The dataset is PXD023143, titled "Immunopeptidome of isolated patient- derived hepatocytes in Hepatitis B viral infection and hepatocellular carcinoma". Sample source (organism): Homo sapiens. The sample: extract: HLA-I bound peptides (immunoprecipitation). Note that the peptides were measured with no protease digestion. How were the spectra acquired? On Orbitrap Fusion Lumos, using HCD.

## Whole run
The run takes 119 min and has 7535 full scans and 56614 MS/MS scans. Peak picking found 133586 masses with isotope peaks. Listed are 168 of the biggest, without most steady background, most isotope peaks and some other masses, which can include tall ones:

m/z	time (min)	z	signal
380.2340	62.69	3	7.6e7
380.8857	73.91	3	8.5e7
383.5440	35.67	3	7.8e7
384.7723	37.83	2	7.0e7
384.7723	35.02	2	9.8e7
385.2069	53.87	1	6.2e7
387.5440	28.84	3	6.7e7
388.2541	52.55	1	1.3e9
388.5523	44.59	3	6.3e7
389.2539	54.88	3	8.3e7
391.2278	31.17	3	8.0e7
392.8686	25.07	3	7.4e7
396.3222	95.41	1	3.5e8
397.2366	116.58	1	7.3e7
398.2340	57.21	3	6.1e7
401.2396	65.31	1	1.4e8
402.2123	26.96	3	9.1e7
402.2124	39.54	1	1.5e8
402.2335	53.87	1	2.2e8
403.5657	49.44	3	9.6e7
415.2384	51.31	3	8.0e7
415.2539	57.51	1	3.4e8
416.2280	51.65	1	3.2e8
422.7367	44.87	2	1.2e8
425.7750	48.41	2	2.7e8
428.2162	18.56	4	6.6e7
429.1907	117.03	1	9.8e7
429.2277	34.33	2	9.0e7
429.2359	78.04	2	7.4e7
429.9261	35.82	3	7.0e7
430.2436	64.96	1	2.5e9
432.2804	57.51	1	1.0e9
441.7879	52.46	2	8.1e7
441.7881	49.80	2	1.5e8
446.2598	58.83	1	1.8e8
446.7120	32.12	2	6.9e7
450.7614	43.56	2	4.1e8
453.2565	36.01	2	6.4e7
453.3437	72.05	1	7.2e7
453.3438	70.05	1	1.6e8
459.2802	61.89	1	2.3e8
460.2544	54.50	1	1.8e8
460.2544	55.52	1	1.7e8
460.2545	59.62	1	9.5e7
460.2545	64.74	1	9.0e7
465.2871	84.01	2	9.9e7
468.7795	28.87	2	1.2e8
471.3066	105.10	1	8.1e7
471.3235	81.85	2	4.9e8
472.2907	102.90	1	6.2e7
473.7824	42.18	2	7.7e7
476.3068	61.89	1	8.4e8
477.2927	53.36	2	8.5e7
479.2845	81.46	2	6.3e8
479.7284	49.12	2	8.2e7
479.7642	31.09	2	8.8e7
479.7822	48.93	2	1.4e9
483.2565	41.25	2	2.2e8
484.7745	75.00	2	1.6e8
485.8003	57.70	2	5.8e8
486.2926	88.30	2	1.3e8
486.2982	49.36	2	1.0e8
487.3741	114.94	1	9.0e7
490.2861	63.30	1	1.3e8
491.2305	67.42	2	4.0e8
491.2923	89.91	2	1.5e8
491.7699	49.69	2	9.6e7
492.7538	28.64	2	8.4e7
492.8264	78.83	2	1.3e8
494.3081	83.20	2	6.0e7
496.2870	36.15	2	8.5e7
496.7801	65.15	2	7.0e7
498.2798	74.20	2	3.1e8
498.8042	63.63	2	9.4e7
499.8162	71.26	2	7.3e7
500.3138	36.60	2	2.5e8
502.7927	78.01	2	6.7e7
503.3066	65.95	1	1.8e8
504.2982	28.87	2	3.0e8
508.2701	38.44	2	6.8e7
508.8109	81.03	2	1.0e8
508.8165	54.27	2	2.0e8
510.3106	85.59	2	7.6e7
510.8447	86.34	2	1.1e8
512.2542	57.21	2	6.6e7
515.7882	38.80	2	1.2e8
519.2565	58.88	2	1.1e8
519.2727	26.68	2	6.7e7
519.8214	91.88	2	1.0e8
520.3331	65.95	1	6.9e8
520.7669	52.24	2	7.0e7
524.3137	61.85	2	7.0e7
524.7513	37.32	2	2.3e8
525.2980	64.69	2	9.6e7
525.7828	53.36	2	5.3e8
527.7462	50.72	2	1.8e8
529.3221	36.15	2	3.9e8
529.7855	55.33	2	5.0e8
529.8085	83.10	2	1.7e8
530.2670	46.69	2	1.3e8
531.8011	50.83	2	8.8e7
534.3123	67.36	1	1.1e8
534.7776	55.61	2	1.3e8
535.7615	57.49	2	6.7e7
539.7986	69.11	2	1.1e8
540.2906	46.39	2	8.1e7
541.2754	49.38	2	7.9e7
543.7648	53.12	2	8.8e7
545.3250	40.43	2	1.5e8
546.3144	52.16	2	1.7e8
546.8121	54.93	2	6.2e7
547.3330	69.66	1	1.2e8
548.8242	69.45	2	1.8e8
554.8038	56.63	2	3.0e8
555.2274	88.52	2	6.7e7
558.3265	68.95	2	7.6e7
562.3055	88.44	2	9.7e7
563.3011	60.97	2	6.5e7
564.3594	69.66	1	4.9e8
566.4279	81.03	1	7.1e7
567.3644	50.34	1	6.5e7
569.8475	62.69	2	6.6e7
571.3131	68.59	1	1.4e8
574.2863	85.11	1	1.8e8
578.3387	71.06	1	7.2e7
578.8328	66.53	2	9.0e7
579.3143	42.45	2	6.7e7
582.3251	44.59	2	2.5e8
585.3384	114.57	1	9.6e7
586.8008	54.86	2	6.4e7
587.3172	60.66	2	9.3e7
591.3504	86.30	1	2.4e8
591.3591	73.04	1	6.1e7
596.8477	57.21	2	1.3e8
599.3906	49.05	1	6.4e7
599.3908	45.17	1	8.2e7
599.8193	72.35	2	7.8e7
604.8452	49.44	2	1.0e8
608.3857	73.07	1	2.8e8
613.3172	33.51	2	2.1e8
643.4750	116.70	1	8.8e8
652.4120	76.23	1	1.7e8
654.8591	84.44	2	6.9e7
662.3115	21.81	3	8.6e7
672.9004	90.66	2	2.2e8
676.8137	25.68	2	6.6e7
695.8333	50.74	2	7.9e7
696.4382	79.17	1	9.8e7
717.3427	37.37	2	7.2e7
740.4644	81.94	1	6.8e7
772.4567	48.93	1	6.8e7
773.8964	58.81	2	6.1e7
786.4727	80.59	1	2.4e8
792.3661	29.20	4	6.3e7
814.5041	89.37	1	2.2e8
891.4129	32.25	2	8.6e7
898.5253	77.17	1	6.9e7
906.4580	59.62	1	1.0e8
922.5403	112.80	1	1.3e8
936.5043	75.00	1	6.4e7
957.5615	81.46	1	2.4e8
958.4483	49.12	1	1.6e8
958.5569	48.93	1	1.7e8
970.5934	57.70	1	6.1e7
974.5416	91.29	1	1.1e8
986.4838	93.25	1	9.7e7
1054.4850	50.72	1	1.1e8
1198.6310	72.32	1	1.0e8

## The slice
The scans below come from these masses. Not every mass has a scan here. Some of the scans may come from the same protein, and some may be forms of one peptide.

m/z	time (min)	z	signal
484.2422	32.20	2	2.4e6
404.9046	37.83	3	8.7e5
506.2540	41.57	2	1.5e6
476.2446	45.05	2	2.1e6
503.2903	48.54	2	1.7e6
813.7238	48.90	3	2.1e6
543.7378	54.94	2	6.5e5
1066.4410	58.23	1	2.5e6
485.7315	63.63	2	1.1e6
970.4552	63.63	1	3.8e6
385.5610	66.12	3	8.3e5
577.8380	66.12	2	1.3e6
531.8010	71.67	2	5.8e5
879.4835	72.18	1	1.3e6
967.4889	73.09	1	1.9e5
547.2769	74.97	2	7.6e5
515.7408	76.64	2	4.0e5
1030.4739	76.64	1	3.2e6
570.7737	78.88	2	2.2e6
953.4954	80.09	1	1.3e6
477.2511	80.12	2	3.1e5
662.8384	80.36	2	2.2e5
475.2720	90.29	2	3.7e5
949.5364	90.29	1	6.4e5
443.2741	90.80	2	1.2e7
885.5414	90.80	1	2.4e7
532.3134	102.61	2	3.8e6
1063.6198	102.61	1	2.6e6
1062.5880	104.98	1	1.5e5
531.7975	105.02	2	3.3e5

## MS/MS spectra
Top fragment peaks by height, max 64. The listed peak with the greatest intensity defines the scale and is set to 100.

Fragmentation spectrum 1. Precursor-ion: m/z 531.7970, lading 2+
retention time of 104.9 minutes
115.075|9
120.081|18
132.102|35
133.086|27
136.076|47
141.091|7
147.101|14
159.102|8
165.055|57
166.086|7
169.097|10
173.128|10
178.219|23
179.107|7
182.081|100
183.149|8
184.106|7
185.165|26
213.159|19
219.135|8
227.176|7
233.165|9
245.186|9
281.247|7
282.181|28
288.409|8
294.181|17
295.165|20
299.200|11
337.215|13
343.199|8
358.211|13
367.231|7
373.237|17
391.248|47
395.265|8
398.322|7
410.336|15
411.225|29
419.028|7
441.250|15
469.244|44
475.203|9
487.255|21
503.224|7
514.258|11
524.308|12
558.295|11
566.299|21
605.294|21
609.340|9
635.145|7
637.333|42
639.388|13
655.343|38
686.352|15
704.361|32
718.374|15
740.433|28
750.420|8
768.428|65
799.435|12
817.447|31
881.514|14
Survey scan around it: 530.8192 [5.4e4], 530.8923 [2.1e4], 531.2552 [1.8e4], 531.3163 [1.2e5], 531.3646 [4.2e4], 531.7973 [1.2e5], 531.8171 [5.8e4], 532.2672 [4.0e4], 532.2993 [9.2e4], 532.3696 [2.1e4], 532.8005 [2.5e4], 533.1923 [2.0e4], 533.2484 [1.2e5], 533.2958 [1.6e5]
Ion assignments: {"y1": 182.08, "y2": 295.17, "b3": 282.18, "b4": 395.27, "b5": 524.31, "b7": 768.43, "b8": 881.51, "b7-18": 750.42, "a2": 183.15, "a7": 740.43, "int(PFL)": 358.21, "int(PALE)": 411.23, "int(LEPF)": 487.26, "int(PALEPF)": 655.34, "immonium F": 120.08, "immonium Y": 136.08}
Candidate: LPALEPFLY
ID confidence: 0.90
From: Sperm-associated antigen 6 (SPAG6, O75602)

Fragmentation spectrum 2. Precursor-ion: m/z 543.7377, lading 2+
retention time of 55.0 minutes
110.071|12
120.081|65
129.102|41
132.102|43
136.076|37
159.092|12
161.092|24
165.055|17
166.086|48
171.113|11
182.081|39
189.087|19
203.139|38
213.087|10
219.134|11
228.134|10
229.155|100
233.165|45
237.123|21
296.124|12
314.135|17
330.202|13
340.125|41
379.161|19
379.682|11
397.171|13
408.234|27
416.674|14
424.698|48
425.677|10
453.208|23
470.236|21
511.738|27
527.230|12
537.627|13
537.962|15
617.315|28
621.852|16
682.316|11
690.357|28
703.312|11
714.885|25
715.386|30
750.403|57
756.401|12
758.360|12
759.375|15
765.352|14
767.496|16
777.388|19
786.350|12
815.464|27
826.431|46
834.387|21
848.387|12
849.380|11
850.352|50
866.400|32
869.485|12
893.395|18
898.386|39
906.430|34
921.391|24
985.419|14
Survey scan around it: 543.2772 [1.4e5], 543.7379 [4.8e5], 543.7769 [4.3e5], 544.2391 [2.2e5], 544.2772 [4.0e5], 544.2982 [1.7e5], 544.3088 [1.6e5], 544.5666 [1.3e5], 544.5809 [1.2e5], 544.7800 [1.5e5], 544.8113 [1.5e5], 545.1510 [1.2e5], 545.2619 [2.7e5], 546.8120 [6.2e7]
Ion assignments: {"y1": 166.09, "y2": 237.12, "y7": 898.39, "y8": 985.42, "b2": 189.09, "b6": 703.31, "b7": 850.35, "b7^2": 425.68, "b8": 921.39, "y7-64": 834.39, "b7-64": 786.35, "b7-18^2": 416.67, "a2": 161.09, "a8": 893.40, "prec-64^2": 511.74, "immonium F": 120.08, "immonium W": 159.09}
Candidate: TSWRDGM[Oxidation]AF
ID confidence: 0.99
From: Spectrin beta chain, non-erythrocytic 1 (SPTBN1, Q01082)

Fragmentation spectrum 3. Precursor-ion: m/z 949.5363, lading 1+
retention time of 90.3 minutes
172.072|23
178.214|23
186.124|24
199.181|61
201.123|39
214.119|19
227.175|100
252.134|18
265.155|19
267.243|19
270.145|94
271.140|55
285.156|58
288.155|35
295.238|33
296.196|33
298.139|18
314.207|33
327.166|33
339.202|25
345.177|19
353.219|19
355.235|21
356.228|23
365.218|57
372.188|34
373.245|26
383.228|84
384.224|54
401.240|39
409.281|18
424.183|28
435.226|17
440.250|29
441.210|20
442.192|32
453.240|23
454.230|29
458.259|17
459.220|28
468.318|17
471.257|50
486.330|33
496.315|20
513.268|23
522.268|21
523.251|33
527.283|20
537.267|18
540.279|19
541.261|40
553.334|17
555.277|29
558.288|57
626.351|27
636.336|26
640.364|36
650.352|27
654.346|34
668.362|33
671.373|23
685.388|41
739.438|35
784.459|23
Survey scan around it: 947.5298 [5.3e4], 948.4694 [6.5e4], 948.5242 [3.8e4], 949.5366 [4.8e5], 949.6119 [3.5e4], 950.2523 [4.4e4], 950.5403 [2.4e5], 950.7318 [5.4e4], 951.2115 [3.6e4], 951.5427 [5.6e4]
Ion assignments: {"y2": 265.16, "y6": 636.34, "b2": 227.18, "b3": 314.21, "b4": 401.24, "b7": 685.39, "b8": 784.46, "b4-18": 383.23, "b5-18": 496.32, "b6-18": 553.33, "b7-17": 668.36, "a2": 199.18, "a4": 373.25, "int(LSS-18)": 270.15, "int(GNV)": 271.14, "int(LGN)": 285.16, "int(LSS)": 288.16, "int(SSLG)": 345.18, "int(SLGN)": 372.19, "int(LGNV)": 384.22}
Candidate: LLSSLGNVF
ID confidence: 0.99
From: Bax inhibitor 1 (TMBIM6, P55061)

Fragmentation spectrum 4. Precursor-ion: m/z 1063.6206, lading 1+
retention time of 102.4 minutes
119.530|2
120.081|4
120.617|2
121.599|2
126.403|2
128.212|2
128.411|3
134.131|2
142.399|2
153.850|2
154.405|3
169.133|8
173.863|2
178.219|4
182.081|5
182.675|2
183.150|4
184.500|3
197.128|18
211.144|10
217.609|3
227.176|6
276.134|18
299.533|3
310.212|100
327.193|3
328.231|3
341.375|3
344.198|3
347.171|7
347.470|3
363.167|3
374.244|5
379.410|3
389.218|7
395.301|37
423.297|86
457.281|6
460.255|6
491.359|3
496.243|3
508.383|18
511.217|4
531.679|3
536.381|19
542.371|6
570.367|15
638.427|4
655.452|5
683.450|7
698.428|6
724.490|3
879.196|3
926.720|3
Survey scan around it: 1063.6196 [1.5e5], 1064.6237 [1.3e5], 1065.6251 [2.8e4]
Ion assignments: {"y1": 182.08, "b2": 211.14, "b3": 310.21, "b4": 423.30, "b5": 536.38, "b6": 683.45, "y3-18": 363.17, "y4-17": 511.22, "a2": 183.15, "a4": 395.30, "a5": 508.38, "a6": 655.45, "int(PV-28)": 169.13, "int(PV)": 197.13, "int(LI)": 227.18, "int(FQ)": 276.13, "int(FQA)": 347.17, "int(LIF)": 374.24, "int(IFQ)": 389.22, "int(IFQA)": 460.26, "int(PVLIF)": 570.37, "int(PVLIFQ)": 698.43, "immonium F": 120.08}
Candidate: IPVLIFQAY
ID confidence: 0.99
From: Interferon-induced transmembrane protein 3 (IFITM3, Q01628)

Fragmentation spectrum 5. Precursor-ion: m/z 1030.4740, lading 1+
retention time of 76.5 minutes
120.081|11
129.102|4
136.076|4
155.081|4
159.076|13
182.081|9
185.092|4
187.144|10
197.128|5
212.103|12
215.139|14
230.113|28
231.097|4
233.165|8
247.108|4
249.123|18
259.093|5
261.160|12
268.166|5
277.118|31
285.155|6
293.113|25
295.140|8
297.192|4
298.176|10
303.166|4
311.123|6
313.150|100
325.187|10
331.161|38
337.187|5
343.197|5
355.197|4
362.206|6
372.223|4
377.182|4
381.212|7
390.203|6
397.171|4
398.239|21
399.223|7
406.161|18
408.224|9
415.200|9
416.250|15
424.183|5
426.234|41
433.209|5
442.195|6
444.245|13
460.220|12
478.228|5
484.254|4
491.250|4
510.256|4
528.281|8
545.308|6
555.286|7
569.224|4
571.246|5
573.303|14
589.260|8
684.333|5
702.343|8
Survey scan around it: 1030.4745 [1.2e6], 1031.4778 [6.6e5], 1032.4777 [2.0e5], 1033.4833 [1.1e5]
Ion assignments: {"y1": 182.08, "y2": 311.12, "b2": 159.08, "b3": 230.11, "b4": 331.16, "b5": 444.25, "y2-18": 293.11, "y4-18": 569.22, "b4-18": 313.15, "b5-18": 426.23, "b6-18": 573.30, "b7-18": 702.34, "a4": 303.17, "a5": 416.25, "int(TI-28)": 187.14, "int(TI-18)": 197.13, "int(TI)": 215.14, "int(EE-28)": 231.10, "int(IF-28)": 233.17, "int(FE-28)": 249.12, "int(EE)": 259.09, "int(IF)": 261.16, "int(FE)": 277.12, "int(GATI)": 343.20, "int(TIF)": 362.21, "int(IFE)": 390.20, "int(FEE)": 406.16, "int(TIFE)": 491.25, "immonium F": 120.08, "immonium Y": 136.08}
Candidate: TGATIFEEY
ID confidence: 0.99
From: ER degradation-enhancing alpha-mannosidase-like protein 3 (EDEM3, Q9BZQ6)

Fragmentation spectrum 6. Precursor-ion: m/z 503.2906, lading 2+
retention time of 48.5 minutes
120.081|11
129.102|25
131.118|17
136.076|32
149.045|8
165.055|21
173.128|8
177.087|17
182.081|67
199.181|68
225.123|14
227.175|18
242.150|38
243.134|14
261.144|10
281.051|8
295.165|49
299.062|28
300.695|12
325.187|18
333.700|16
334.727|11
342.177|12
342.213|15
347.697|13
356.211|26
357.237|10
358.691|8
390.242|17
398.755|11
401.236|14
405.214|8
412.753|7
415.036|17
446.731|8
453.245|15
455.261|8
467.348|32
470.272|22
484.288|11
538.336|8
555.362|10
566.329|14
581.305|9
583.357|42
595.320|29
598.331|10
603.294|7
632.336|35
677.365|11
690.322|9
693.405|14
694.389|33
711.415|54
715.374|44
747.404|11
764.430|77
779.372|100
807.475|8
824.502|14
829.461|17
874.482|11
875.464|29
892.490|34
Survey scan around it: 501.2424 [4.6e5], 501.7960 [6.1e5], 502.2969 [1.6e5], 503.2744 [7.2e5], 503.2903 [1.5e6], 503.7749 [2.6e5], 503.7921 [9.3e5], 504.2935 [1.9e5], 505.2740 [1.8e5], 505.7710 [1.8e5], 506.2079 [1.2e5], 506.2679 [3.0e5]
Ion assignments: {"y1": 182.08, "y2": 295.17, "y6": 764.43, "y7": 892.49, "b2": 242.15, "b4": 484.29, "b5": 583.36, "b6": 711.42, "b6^2": 356.21, "b7": 824.50, "b7^2": 412.75, "y3-18": 405.21, "y6-17": 747.40, "y7-17": 875.46, "b2-17": 225.12, "b5-17": 566.33, "b6-18": 693.41, "b6-17": 694.39, "b6-17^2": 347.70, "b7-17": 807.48, "a5": 555.36, "int(NVQ)": 342.18, "int(KNV)": 342.21, "int(NVQL)": 455.26, "int(QKNV)": 470.27, "immonium Y": 136.08}
Candidate: IQKNVQLY
ID confidence: 0.99
From: Proteasome subunit beta type-2 (PSMB2, P49721)

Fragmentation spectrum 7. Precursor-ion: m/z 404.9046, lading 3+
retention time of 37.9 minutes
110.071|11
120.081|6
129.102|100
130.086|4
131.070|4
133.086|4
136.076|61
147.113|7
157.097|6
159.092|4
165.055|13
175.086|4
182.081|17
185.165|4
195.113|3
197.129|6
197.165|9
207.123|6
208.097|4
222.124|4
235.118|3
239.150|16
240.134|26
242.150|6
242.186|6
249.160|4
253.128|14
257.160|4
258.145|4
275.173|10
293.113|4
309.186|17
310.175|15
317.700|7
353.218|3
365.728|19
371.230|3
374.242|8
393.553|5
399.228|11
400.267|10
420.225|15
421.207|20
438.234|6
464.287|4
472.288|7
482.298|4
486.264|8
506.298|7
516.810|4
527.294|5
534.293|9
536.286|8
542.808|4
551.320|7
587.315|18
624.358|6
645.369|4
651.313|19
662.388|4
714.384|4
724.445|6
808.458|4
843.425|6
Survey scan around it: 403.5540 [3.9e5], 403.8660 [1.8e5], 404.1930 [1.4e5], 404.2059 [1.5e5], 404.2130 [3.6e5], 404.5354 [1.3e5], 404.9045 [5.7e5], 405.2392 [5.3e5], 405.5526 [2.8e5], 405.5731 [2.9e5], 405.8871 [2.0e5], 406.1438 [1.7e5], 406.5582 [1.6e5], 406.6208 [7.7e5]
Ion assignments: {"y1": 182.08, "y2": 310.18, "y3": 438.23, "y4": 551.32, "y5": 714.38, "y6": 843.43, "y7^2": 486.26, "y8^2": 542.81, "b2": 242.19, "b5": 662.39, "y3-18": 420.23, "y3-17": 421.21, "y4-17": 534.29, "b4-17": 482.30, "prec-17^3": 399.23, "int(IKE-18)": 353.22, "int(IKE)": 371.23, "immonium Y": 136.08}
Candidate: KIKEYIQKY
ID confidence: 0.99
From: Ubiquitin-conjugating enzyme E2 H (UBE2H, P62256)

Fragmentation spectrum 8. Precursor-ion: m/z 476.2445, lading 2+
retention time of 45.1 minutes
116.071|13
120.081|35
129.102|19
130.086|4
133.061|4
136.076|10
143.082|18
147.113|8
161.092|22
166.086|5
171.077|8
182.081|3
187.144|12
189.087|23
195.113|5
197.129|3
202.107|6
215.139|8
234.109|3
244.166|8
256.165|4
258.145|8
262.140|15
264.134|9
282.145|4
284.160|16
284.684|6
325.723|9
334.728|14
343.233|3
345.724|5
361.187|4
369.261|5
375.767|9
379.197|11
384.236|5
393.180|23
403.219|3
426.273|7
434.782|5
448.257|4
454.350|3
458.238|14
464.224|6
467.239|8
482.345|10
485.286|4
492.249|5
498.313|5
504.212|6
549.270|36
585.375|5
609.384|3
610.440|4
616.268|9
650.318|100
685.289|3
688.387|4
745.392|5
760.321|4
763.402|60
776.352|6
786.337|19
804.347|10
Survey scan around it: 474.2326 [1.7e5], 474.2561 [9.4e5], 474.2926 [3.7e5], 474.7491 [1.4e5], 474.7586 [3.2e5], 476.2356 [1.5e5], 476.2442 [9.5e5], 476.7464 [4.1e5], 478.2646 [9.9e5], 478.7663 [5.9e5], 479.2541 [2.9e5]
Ion assignments: {"y1": 147.11, "y2": 262.14, "y3": 393.18, "y4": 492.25, "y5": 549.27, "y6": 650.32, "y7": 763.40, "b2": 189.09, "b4": 403.22, "y1-18": 129.10, "y1-17": 130.09, "y7-18": 745.39, "b2-18": 171.08, "b3-18": 284.16, "a2": 161.09, "prec-18^2": 467.24, "int(TI-28)": 187.14, "int(TI-18)": 197.13, "int(TI)": 215.14, "int(TGV)": 258.15}
Candidate: STITGVMDK
ID confidence: 0.99
From: Perilipin-2 (PLIN2, Q99541)

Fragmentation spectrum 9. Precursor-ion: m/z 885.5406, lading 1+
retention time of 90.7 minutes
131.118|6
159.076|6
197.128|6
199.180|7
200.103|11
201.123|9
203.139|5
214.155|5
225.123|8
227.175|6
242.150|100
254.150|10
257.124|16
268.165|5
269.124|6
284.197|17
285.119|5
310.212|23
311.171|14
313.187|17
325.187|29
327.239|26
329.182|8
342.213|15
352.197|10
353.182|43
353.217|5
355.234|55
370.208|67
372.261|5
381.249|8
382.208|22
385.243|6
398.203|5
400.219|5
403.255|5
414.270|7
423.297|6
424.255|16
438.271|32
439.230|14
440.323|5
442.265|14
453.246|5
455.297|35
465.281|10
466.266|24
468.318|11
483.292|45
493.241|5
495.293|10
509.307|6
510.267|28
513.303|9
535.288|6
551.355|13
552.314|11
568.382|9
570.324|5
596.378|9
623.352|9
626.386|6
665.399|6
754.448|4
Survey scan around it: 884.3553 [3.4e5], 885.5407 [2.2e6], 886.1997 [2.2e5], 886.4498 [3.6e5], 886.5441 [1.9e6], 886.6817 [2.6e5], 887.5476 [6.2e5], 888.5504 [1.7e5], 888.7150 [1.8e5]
Ion assignments: {"y2": 203.14, "y4": 403.26, "b2": 242.15, "b3": 313.19, "b4": 370.21, "b5": 483.29, "b6": 596.38, "b8": 754.45, "y4-18": 385.24, "y7-18": 626.39, "b4-18": 352.20, "b4-17": 353.18, "b5-18": 465.28, "b5-17": 466.27, "b7-18": 665.40, "a2": 214.16, "a4": 342.21, "a5": 455.30, "a6": 568.38, "int(QAG)": 257.12, "int(GLL)": 284.20, "int(AGLL)": 355.23}
Candidate: IQAGLLSAL
ID confidence: 0.98
From: Bax inhibitor 1 (TMBIM6, P55061)

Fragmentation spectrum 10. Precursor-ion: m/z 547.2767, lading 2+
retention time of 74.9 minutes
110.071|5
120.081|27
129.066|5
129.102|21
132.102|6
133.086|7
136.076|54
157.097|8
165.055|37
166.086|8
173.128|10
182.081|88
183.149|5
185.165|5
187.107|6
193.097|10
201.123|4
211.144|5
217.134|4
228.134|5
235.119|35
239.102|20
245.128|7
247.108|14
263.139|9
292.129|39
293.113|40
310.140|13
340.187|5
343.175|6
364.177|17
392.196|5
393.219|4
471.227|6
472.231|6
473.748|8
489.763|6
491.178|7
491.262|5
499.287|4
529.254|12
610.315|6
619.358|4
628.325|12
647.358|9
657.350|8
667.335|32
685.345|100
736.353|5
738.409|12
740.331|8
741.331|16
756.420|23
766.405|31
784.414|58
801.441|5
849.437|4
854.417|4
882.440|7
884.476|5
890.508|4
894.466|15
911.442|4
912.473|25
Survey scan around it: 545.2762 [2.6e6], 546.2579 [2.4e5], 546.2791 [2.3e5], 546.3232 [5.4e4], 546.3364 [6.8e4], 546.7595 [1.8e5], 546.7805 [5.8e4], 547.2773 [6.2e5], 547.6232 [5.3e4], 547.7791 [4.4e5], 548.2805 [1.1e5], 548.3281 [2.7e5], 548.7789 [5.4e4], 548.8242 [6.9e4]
Ion assignments: {"y1": 182.08, "y2": 310.14, "b2": 235.12, "b4": 529.25, "b5": 628.33, "b6": 685.35, "b6^2": 343.18, "b7": 784.41, "b8": 912.47, "y2-18": 292.13, "y2-17": 293.11, "b3-18": 364.18, "b5-18": 610.32, "b6-18": 667.34, "b7-18": 766.41, "b8-18": 894.47, "a6": 657.35, "a7": 756.42, "a8": 884.48, "int(VG-28)": 129.10, "int(VG)": 157.10, "int(PF-28)": 217.13, "int(VQ)": 228.13, "int(PF)": 245.13, "int(PFF)": 392.20, "int(PFFV)": 491.26, "int(PFFVGV)": 647.36, "immonium H": 110.07, "immonium F": 120.08, "immonium Y": 136.08}
Candidate: HPFFVGVQY
ID confidence: 0.99
From: CTP synthase 1 (CTPS1, P17812)

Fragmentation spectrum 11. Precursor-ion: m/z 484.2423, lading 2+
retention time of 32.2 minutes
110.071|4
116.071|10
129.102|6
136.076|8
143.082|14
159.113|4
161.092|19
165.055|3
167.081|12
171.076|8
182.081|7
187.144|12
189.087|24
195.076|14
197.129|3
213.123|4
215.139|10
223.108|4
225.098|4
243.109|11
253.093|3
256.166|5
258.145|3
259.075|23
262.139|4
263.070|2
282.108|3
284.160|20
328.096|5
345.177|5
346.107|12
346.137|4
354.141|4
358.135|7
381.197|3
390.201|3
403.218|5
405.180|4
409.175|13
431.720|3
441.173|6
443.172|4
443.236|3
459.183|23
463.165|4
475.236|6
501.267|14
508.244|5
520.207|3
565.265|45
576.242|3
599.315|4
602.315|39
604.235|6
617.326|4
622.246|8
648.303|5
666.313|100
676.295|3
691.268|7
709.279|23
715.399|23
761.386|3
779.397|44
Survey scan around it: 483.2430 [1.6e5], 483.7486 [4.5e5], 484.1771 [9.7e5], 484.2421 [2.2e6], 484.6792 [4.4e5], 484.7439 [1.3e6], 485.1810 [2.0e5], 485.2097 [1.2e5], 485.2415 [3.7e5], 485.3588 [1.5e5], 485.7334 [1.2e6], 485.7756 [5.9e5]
Relative to scan 8, this peptide measures about 16.00 Da heavier. Recurring here: scan 8's b2, b4 and y2. Moved by the same mass: scan 8's y3 to 409.18, y4 to 508.24, y5 to 565.27, y6 to 666.31, y7 to 779.40.
Ion assignments: {"y2": 262.14, "y3": 409.18, "y4": 508.24, "y5": 565.27, "y6": 666.31, "y7": 779.40, "y7^2": 390.20, "b2": 189.09, "b4": 403.22, "y1-18": 129.10, "y3-64": 345.18, "y5-64": 501.27, "y6-64": 602.32, "y6-18": 648.30, "y7-64": 715.40, "y7-18": 761.39, "y7-18^2": 381.20, "y8-18^2": 431.72, "b2-18": 171.08, "b3-18": 284.16, "a2": 161.09, "prec-18^2": 475.24, "int(TI-28)": 187.14, "int(TI-18)": 197.13, "int(TI)": 215.14, "int(TGV)": 258.15, "int(M[Oxidation]D)": 263.07, "int(TGVM[Oxidation])": 405.18}
Candidate: STITGVM[Oxidation]DK
ID confidence: 0.99
From: Perilipin-2 (PLIN2, Q99541)

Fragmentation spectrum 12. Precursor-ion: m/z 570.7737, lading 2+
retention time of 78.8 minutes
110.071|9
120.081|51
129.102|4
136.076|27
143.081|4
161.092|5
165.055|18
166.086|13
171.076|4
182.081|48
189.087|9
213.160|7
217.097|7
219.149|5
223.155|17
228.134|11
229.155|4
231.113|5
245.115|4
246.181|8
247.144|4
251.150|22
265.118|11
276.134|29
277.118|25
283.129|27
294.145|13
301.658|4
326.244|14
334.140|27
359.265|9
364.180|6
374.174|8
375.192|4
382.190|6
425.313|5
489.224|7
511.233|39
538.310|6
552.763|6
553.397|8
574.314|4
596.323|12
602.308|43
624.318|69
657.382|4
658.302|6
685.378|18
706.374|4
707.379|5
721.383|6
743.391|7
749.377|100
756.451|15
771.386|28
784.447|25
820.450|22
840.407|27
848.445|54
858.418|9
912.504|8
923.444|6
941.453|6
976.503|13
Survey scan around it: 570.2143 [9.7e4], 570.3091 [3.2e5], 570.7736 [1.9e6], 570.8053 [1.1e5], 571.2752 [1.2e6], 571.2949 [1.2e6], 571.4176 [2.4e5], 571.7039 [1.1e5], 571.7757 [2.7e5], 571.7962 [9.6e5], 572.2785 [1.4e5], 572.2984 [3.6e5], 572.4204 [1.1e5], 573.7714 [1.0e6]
Ion assignments: {"y1": 182.08, "y2": 283.13, "b2": 251.15, "b3": 382.19, "b4": 511.23, "b5": 624.32, "b6": 771.39, "b7": 858.42, "y2-18": 265.12, "b3-18": 364.18, "b7-18": 840.41, "b8-18": 941.45, "a2": 223.16, "a5": 596.32, "a6": 743.39, "int(IME)": 374.17, "immonium H": 110.07, "immonium F": 120.08, "immonium Y": 136.08}
Candidate: HIMEIFSTY
ID confidence: 0.99
From: RNA-binding protein with serine-rich domain 1 (RNPS1, Q15287)
Probable second peptide in the scan: RM[Oxidation]NALFVQF (2+), giving y1 166.09, y2 294.15, b4 489.22, b5 602.31, b6 749.38, b7 848.45, b8 976.50

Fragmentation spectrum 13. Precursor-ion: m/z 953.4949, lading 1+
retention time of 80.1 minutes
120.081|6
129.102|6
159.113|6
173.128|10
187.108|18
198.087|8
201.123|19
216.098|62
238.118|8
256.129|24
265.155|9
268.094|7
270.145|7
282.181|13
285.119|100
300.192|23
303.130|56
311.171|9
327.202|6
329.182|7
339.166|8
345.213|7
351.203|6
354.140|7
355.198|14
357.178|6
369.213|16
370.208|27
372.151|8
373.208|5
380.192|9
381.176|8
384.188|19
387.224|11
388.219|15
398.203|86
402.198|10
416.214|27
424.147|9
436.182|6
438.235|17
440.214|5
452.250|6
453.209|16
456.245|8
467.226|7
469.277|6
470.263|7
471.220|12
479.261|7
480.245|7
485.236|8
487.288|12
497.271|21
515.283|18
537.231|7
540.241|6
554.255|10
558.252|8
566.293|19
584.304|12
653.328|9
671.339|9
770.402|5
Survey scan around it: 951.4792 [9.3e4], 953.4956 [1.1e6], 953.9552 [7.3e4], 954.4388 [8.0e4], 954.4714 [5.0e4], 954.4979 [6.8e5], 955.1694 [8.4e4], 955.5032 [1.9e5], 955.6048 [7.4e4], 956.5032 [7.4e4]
Ion assignments: {"y2": 265.16, "b2": 216.10, "b3": 303.13, "b4": 416.21, "b5": 515.28, "b4-18": 398.20, "b5-18": 497.27, "b6-18": 584.30, "b7-18": 671.34, "b8-18": 770.40, "a4": 388.22, "a5": 487.29, "int(SIV-18)": 282.18, "int(SIV)": 300.19, "int(QSI-18)": 311.17, "int(QSI)": 329.18, "int(VSSV)": 373.21, "int(SIVS)": 387.22, "immonium F": 120.08}
Candidate: SQSIVSSVF
ID confidence: 0.99
From: Ras-associated and pleckstrin homology domains-containing protein 1 (RAPH1, Q70E73)

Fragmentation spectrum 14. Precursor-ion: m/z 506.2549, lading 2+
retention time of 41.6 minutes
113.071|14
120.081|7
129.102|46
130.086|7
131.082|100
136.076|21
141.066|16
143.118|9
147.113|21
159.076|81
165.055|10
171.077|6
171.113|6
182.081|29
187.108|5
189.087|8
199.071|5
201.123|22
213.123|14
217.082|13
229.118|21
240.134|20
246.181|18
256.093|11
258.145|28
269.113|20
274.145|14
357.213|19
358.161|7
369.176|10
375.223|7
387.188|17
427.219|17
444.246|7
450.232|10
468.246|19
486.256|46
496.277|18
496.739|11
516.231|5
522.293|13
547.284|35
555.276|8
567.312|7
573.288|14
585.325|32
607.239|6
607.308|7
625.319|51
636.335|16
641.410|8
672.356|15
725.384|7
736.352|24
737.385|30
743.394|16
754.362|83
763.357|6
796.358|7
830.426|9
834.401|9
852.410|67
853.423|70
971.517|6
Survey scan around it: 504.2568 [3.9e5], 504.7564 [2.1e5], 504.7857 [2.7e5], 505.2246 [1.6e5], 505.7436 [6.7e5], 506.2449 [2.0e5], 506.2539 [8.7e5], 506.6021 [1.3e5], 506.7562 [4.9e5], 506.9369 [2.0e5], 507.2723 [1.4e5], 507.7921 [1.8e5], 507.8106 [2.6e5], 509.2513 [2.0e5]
Ion assignments: {"y1": 182.08, "y2": 269.11, "y4": 496.28, "y5": 625.32, "y6": 754.36, "y7": 853.42, "y7^2": 427.22, "b2": 159.08, "b3": 258.15, "b4": 387.19, "b5": 516.23, "b7": 743.39, "b8": 830.43, "y5-18": 607.31, "y6-18": 736.35, "b2-18": 141.07, "b3-18": 240.13, "b4-18": 369.18, "b7-18": 725.38, "a2": 131.08, "int(AV-28)": 143.12, "int(AV)": 171.11, "int(VS)": 187.11, "int(VE-28)": 201.12, "int(VE)": 229.12, "int(EKV)": 357.21, "int(VEE)": 358.16, "int(EKVS)": 444.25, "int(VEEK)": 486.26, "immonium Y": 136.08}
Candidate: SAVEEKVSY
ID confidence: 0.99
From: KIF-binding protein (KIFBP, Q96EK5)
Probable second peptide in the scan: GTDTNFEVK (2+), giving y1 147.11, y2 246.18, y3 375.22, y4 522.29, y5 636.34, y6 737.39, y7 852.41

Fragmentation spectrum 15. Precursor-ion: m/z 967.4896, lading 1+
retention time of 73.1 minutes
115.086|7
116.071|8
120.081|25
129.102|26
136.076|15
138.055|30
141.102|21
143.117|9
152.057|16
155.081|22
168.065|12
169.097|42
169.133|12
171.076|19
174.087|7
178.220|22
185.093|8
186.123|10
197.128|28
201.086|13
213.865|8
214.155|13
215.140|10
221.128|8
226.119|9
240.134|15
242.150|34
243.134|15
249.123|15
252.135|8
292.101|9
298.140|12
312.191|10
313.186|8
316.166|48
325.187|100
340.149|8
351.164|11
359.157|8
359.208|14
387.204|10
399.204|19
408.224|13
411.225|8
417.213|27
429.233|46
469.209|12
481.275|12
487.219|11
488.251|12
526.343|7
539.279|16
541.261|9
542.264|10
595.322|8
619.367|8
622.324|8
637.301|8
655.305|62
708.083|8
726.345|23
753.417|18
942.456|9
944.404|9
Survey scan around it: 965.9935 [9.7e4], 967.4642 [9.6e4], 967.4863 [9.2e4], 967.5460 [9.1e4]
Ion assignments: {"y3": 340.15, "y4": 487.22, "y6": 655.31, "y7": 726.35, "b2": 242.15, "b3": 313.19, "b5": 481.28, "y4-18": 469.21, "y6-18": 637.30, "a2": 214.16, "int(APA)": 240.13, "int(PAF)": 316.17, "int(APAF)": 387.20, "int(PAFT)": 417.21, "immonium F": 120.08, "immonium Y": 136.08}
Candidate: LQAPAFTGY
ID confidence: 0.99
From: Sortilin-related receptor (SORL1, Q92673)

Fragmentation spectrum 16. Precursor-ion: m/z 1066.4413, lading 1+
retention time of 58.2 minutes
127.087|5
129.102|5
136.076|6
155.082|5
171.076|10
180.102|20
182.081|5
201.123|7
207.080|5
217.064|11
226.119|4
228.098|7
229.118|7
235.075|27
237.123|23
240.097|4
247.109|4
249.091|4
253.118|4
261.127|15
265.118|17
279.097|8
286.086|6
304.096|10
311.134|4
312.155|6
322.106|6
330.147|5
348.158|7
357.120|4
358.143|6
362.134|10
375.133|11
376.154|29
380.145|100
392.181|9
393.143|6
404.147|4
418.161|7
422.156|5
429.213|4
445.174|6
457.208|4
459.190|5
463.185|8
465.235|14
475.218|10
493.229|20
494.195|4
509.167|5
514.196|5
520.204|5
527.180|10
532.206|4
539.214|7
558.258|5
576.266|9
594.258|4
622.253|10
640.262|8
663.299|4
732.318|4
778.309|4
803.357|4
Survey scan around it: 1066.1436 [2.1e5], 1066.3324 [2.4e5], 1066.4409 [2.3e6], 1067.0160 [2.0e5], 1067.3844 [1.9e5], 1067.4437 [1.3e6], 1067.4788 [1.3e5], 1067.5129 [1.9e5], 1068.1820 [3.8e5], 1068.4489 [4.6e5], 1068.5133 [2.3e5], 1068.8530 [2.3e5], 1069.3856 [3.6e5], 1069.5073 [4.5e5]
Ion assignments: {"y1": 182.08, "y2": 253.12, "b2": 265.12, "b3": 380.15, "b4": 493.23, "b5": 640.26, "b4-18": 475.22, "b5-64": 576.27, "b5-18": 622.25, "b6-64": 663.30, "a2": 237.12, "a4": 465.24, "int(M[Oxidation]SS-18)": 304.10, "int(M[Oxidation]SS)": 322.11, "int(LM[Oxidation]S-18)": 330.15, "int(LM[Oxidation]S)": 348.16, "int(DLM[Oxidation])": 376.15, "int(YDL)": 392.18, "int(M[Oxidation]SSA)": 393.14, "int(DLM[Oxidation]S)": 463.19, "int(YDLM[Oxidation])": 539.21, "immonium Y": 136.08}
Candidate: TYDLM[Oxidation]SSAY
ID confidence: 0.99
From: Perilipin-2 (PLIN2, Q99541)

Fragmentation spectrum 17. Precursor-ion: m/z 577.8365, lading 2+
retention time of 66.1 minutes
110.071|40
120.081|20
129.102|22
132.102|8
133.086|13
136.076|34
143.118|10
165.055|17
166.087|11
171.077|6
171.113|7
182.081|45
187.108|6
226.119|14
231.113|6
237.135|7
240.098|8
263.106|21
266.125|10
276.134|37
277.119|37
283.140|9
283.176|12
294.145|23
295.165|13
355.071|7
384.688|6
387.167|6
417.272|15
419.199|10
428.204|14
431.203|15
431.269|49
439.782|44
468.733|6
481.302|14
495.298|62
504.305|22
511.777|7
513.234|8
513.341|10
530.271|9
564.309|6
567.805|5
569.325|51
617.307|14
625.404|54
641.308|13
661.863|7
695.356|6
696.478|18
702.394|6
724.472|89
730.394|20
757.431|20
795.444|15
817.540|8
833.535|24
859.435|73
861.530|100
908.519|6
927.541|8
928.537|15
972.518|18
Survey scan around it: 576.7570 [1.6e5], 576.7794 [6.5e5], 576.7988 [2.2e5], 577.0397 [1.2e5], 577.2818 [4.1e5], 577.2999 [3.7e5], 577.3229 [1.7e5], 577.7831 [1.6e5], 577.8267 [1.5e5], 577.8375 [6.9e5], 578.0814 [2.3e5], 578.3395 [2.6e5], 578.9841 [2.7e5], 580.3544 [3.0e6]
Ion assignments: {"y1": 166.09, "y2": 294.15, "y3": 431.20, "y4": 530.27, "b5": 625.40, "b6": 724.47, "b7": 861.53, "b7^2": 431.27, "b8^2": 495.30, "y2-18": 276.13, "y2-17": 277.12, "y5-18": 641.31, "a6": 696.48, "a7": 833.54, "prec-17^2": 569.33, "int(VH)": 237.14, "int(HQ)": 266.13, "immonium H": 110.07, "immonium F": 120.08}
Candidate: RLILEVHQF
ID confidence: 0.99
From: Spectrin beta chain, non-erythrocytic 1 (SPTBN1, Q01082)

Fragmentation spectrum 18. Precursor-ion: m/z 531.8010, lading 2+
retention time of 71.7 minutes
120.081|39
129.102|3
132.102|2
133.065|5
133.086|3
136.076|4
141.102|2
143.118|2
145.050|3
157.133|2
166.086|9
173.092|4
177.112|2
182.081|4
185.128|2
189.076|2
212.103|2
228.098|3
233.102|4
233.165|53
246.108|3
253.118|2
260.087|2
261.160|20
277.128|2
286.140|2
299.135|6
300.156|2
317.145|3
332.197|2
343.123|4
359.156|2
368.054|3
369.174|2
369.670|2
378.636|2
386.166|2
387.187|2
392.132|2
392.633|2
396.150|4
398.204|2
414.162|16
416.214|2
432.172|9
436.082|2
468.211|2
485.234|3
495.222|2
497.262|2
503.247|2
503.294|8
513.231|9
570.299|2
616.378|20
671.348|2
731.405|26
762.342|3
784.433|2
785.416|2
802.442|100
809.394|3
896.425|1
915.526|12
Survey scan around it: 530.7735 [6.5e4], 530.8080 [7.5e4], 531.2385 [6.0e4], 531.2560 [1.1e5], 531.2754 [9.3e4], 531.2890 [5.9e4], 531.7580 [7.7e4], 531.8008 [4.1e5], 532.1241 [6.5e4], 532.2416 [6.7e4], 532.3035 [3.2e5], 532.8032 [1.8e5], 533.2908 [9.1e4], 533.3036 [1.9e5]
Ion assignments: {"y1": 132.10, "y4": 503.29, "y5": 616.38, "y6": 731.41, "y7": 802.44, "y8": 915.53, "b2": 261.16, "b3": 332.20, "y7-18": 784.43, "y7-17": 785.42, "a2": 233.17, "int(LA-28)": 157.13, "int(LA)": 185.13, "int(LAD)": 300.16, "immonium F": 120.08}
Candidate: FLADLNRTL
ID confidence: 0.99
From: Ras-associated and pleckstrin homology domains-containing protein 1 (RAPH1, Q70E73)

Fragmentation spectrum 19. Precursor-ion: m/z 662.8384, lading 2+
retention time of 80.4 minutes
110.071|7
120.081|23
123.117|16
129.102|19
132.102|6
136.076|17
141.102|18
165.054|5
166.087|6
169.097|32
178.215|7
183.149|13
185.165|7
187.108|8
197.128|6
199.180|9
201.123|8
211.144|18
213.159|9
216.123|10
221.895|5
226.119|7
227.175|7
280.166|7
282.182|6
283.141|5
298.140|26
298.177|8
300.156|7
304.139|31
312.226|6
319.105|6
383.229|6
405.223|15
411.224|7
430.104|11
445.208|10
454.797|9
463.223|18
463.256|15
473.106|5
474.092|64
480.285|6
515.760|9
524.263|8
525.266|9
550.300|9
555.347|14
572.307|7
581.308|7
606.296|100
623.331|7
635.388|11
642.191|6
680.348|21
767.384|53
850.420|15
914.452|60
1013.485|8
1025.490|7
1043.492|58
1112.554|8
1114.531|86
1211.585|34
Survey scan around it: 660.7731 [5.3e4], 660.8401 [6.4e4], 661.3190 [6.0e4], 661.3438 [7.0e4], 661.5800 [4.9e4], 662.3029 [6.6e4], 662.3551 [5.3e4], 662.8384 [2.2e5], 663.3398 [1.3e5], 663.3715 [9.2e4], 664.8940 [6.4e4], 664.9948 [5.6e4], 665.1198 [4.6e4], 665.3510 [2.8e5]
Ion assignments: {"y3": 524.26, "y4": 623.33, "y5": 680.35, "y6": 767.38, "y7": 914.45, "y8": 1043.49, "y9": 1114.53, "y10": 1211.59, "y10^2": 606.30, "b2": 211.14, "b3": 282.18, "b4": 411.22, "b10^2": 572.31, "y8-18": 1025.49, "a2": 183.15, "a4": 383.23, "int(PA-28)": 141.10, "int(PA)": 169.10, "int(PAE)": 298.14, "int(PAEF)": 445.21, "immonium F": 120.08, "immonium Y": 136.08}
Candidate: IPAEFSGVWRY
ID confidence: 0.99
From: Chloride intracellular channel protein 2 (CLIC2, O15247)

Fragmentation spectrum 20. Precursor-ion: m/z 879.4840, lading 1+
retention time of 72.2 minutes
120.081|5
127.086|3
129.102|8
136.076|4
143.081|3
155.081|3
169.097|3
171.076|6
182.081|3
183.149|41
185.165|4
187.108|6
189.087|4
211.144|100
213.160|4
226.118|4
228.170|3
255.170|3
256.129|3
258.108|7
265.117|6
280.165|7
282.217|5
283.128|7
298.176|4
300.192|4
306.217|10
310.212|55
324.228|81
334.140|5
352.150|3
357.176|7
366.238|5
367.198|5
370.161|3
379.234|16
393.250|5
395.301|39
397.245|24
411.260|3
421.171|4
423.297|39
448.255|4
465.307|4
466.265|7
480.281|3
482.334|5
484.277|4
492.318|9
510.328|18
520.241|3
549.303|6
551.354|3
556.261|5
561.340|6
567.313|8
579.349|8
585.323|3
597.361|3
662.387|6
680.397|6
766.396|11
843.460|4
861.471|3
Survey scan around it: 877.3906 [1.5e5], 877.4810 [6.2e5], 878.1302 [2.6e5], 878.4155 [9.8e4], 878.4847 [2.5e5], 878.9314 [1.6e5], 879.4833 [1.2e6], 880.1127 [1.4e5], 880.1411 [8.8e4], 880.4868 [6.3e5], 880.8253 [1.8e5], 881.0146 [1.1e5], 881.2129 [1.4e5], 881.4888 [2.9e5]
Ion assignments: {"y1": 182.08, "y2": 283.13, "y3": 370.16, "y5": 556.26, "y7": 766.40, "b2": 211.14, "b3": 324.23, "b4": 423.30, "b5": 510.33, "b6": 597.36, "y2-18": 265.12, "y3-18": 352.15, "b5-18": 492.32, "b6-18": 579.35, "b7-18": 680.40, "a2": 183.15, "a4": 395.30, "a5": 482.33, "prec-18": 861.47, "int(VS-18)": 169.10, "int(ST-18)": 171.08, "int(LV-28)": 185.17, "int(VS)": 187.11, "int(ST)": 189.09, "int(LV)": 213.16, "int(LVS)": 300.19, "int(PLV)": 310.21, "int(PLVS)": 397.25, "int(PLVSS)": 484.28, "int(PLVSST)": 585.32, "immonium Y": 136.08}
Candidate: LPLVSSTY
ID confidence: 0.99
From: Perilipin-2 (PLIN2, Q99541)

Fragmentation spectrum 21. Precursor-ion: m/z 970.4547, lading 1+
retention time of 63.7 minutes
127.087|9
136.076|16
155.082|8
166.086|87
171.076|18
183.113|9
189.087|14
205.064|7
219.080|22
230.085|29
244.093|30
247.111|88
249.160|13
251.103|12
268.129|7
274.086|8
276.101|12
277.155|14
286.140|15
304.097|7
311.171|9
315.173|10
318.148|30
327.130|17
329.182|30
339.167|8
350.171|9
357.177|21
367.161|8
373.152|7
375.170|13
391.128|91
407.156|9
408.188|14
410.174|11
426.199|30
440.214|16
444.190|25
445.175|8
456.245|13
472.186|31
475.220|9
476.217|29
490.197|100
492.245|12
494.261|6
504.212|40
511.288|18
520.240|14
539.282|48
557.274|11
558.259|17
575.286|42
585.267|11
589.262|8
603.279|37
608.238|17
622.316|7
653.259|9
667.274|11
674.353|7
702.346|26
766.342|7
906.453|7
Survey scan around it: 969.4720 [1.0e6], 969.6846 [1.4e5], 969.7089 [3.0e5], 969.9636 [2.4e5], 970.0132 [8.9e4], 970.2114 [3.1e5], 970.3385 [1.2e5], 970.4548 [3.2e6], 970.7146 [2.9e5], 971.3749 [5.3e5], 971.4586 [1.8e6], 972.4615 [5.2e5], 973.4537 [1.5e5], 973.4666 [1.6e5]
Ion assignments: {"b2": 247.11, "b3": 318.15, "b4": 375.17, "b5": 490.20, "b6": 603.28, "b7": 766.34, "y3-18": 350.17, "b2-64": 183.11, "b4-64": 311.17, "b5-64": 426.20, "b5-18": 472.19, "b6-64": 539.28, "b6-18": 585.27, "b7-64": 702.35, "a6": 575.29, "prec-64": 906.45, "int(AGD)": 244.09, "int(M[Oxidation]AG)": 276.10, "int(GDI)": 286.14, "int(AGDI)": 357.18, "int(M[Oxidation]AGD)": 391.13, "immonium Y": 136.08}
Candidate: VM[Oxidation]AGDIYSV
ID confidence: 0.99
From: Perilipin-2 (PLIN2, Q99541)

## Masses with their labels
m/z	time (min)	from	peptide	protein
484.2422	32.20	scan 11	STITGVM[Oxidation]DK	PLIN2
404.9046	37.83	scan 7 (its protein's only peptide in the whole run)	KIKEYIQKY	UBE2H (rests on one peptide)
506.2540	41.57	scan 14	SAVEEKVSY	KIFBP
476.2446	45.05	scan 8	STITGVMDK	PLIN2
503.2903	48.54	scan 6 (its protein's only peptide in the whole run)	IQKNVQLY	PSMB2 (rests on one peptide)
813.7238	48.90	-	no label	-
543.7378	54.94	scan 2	TSWRDGM[Oxidation]AF	SPTBN1
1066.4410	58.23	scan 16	TYDLM[Oxidation]SSAY	PLIN2
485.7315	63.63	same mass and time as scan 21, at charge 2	VM[Oxidation]AGDIYSV	PLIN2
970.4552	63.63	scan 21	VM[Oxidation]AGDIYSV	PLIN2
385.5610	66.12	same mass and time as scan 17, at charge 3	RLILEVHQF	SPTBN1
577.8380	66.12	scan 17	RLILEVHQF	SPTBN1
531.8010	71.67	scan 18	FLADLNRTL	RAPH1
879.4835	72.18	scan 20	LPLVSSTY	PLIN2
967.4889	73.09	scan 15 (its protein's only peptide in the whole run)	LQAPAFTGY	SORL1 (rests on one peptide)
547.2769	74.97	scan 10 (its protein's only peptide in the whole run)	HPFFVGVQY	CTPS1 (rests on one peptide)
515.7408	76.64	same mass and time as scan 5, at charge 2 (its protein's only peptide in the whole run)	TGATIFEEY	EDEM3 (rests on one peptide)
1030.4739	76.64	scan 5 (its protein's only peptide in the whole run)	TGATIFEEY	EDEM3 (rests on one peptide)
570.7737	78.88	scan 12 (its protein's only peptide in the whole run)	HIMEIFSTY	RNPS1 (rests on one peptide)
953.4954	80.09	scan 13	SQSIVSSVF	RAPH1
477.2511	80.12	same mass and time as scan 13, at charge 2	SQSIVSSVF	RAPH1
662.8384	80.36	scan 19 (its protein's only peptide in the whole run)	IPAEFSGVWRY	CLIC2 (rests on one peptide)
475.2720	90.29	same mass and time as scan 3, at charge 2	LLSSLGNVF	TMBIM6
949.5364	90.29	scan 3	LLSSLGNVF	TMBIM6
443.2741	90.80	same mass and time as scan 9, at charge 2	IQAGLLSAL	TMBIM6
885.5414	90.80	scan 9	IQAGLLSAL	TMBIM6
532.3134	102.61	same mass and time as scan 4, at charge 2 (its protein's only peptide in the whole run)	IPVLIFQAY	IFITM3 (rests on one peptide)
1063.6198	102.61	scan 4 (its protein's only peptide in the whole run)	IPVLIFQAY	IFITM3 (rests on one peptide)
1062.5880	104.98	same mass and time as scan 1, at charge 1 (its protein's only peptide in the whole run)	LPALEPFLY	SPAG6 (rests on one peptide)
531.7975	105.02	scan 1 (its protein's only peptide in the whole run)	LPALEPFLY	SPAG6 (rests on one peptide)

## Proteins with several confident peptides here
- Scans 2 and 17: 2 peptides of Spectrin beta chain, non-erythrocytic 1 (SPTBN1, Q01082). These scans cover residues 200-208 and 2014-2022 of its 2364 residues.
- Scans 3 and 9: 2 peptides of Bax inhibitor 1 (TMBIM6, P55061). These scans cover residues 54-62 and 155-163 of its 237 residues.
- Scans 8, 11, 16, 20 and 21: 4 peptides of Perilipin-2 (PLIN2, Q99541). These scans cover residues 19-33, 132-140 and 348-356 of its 437 residues.
- Scans 13 and 18: 2 peptides of Ras-associated and pleckstrin homology domains-containing protein 1 (RAPH1, Q70E73). These scans cover residues 569-577 and 1165-1173 of its 1250 residues.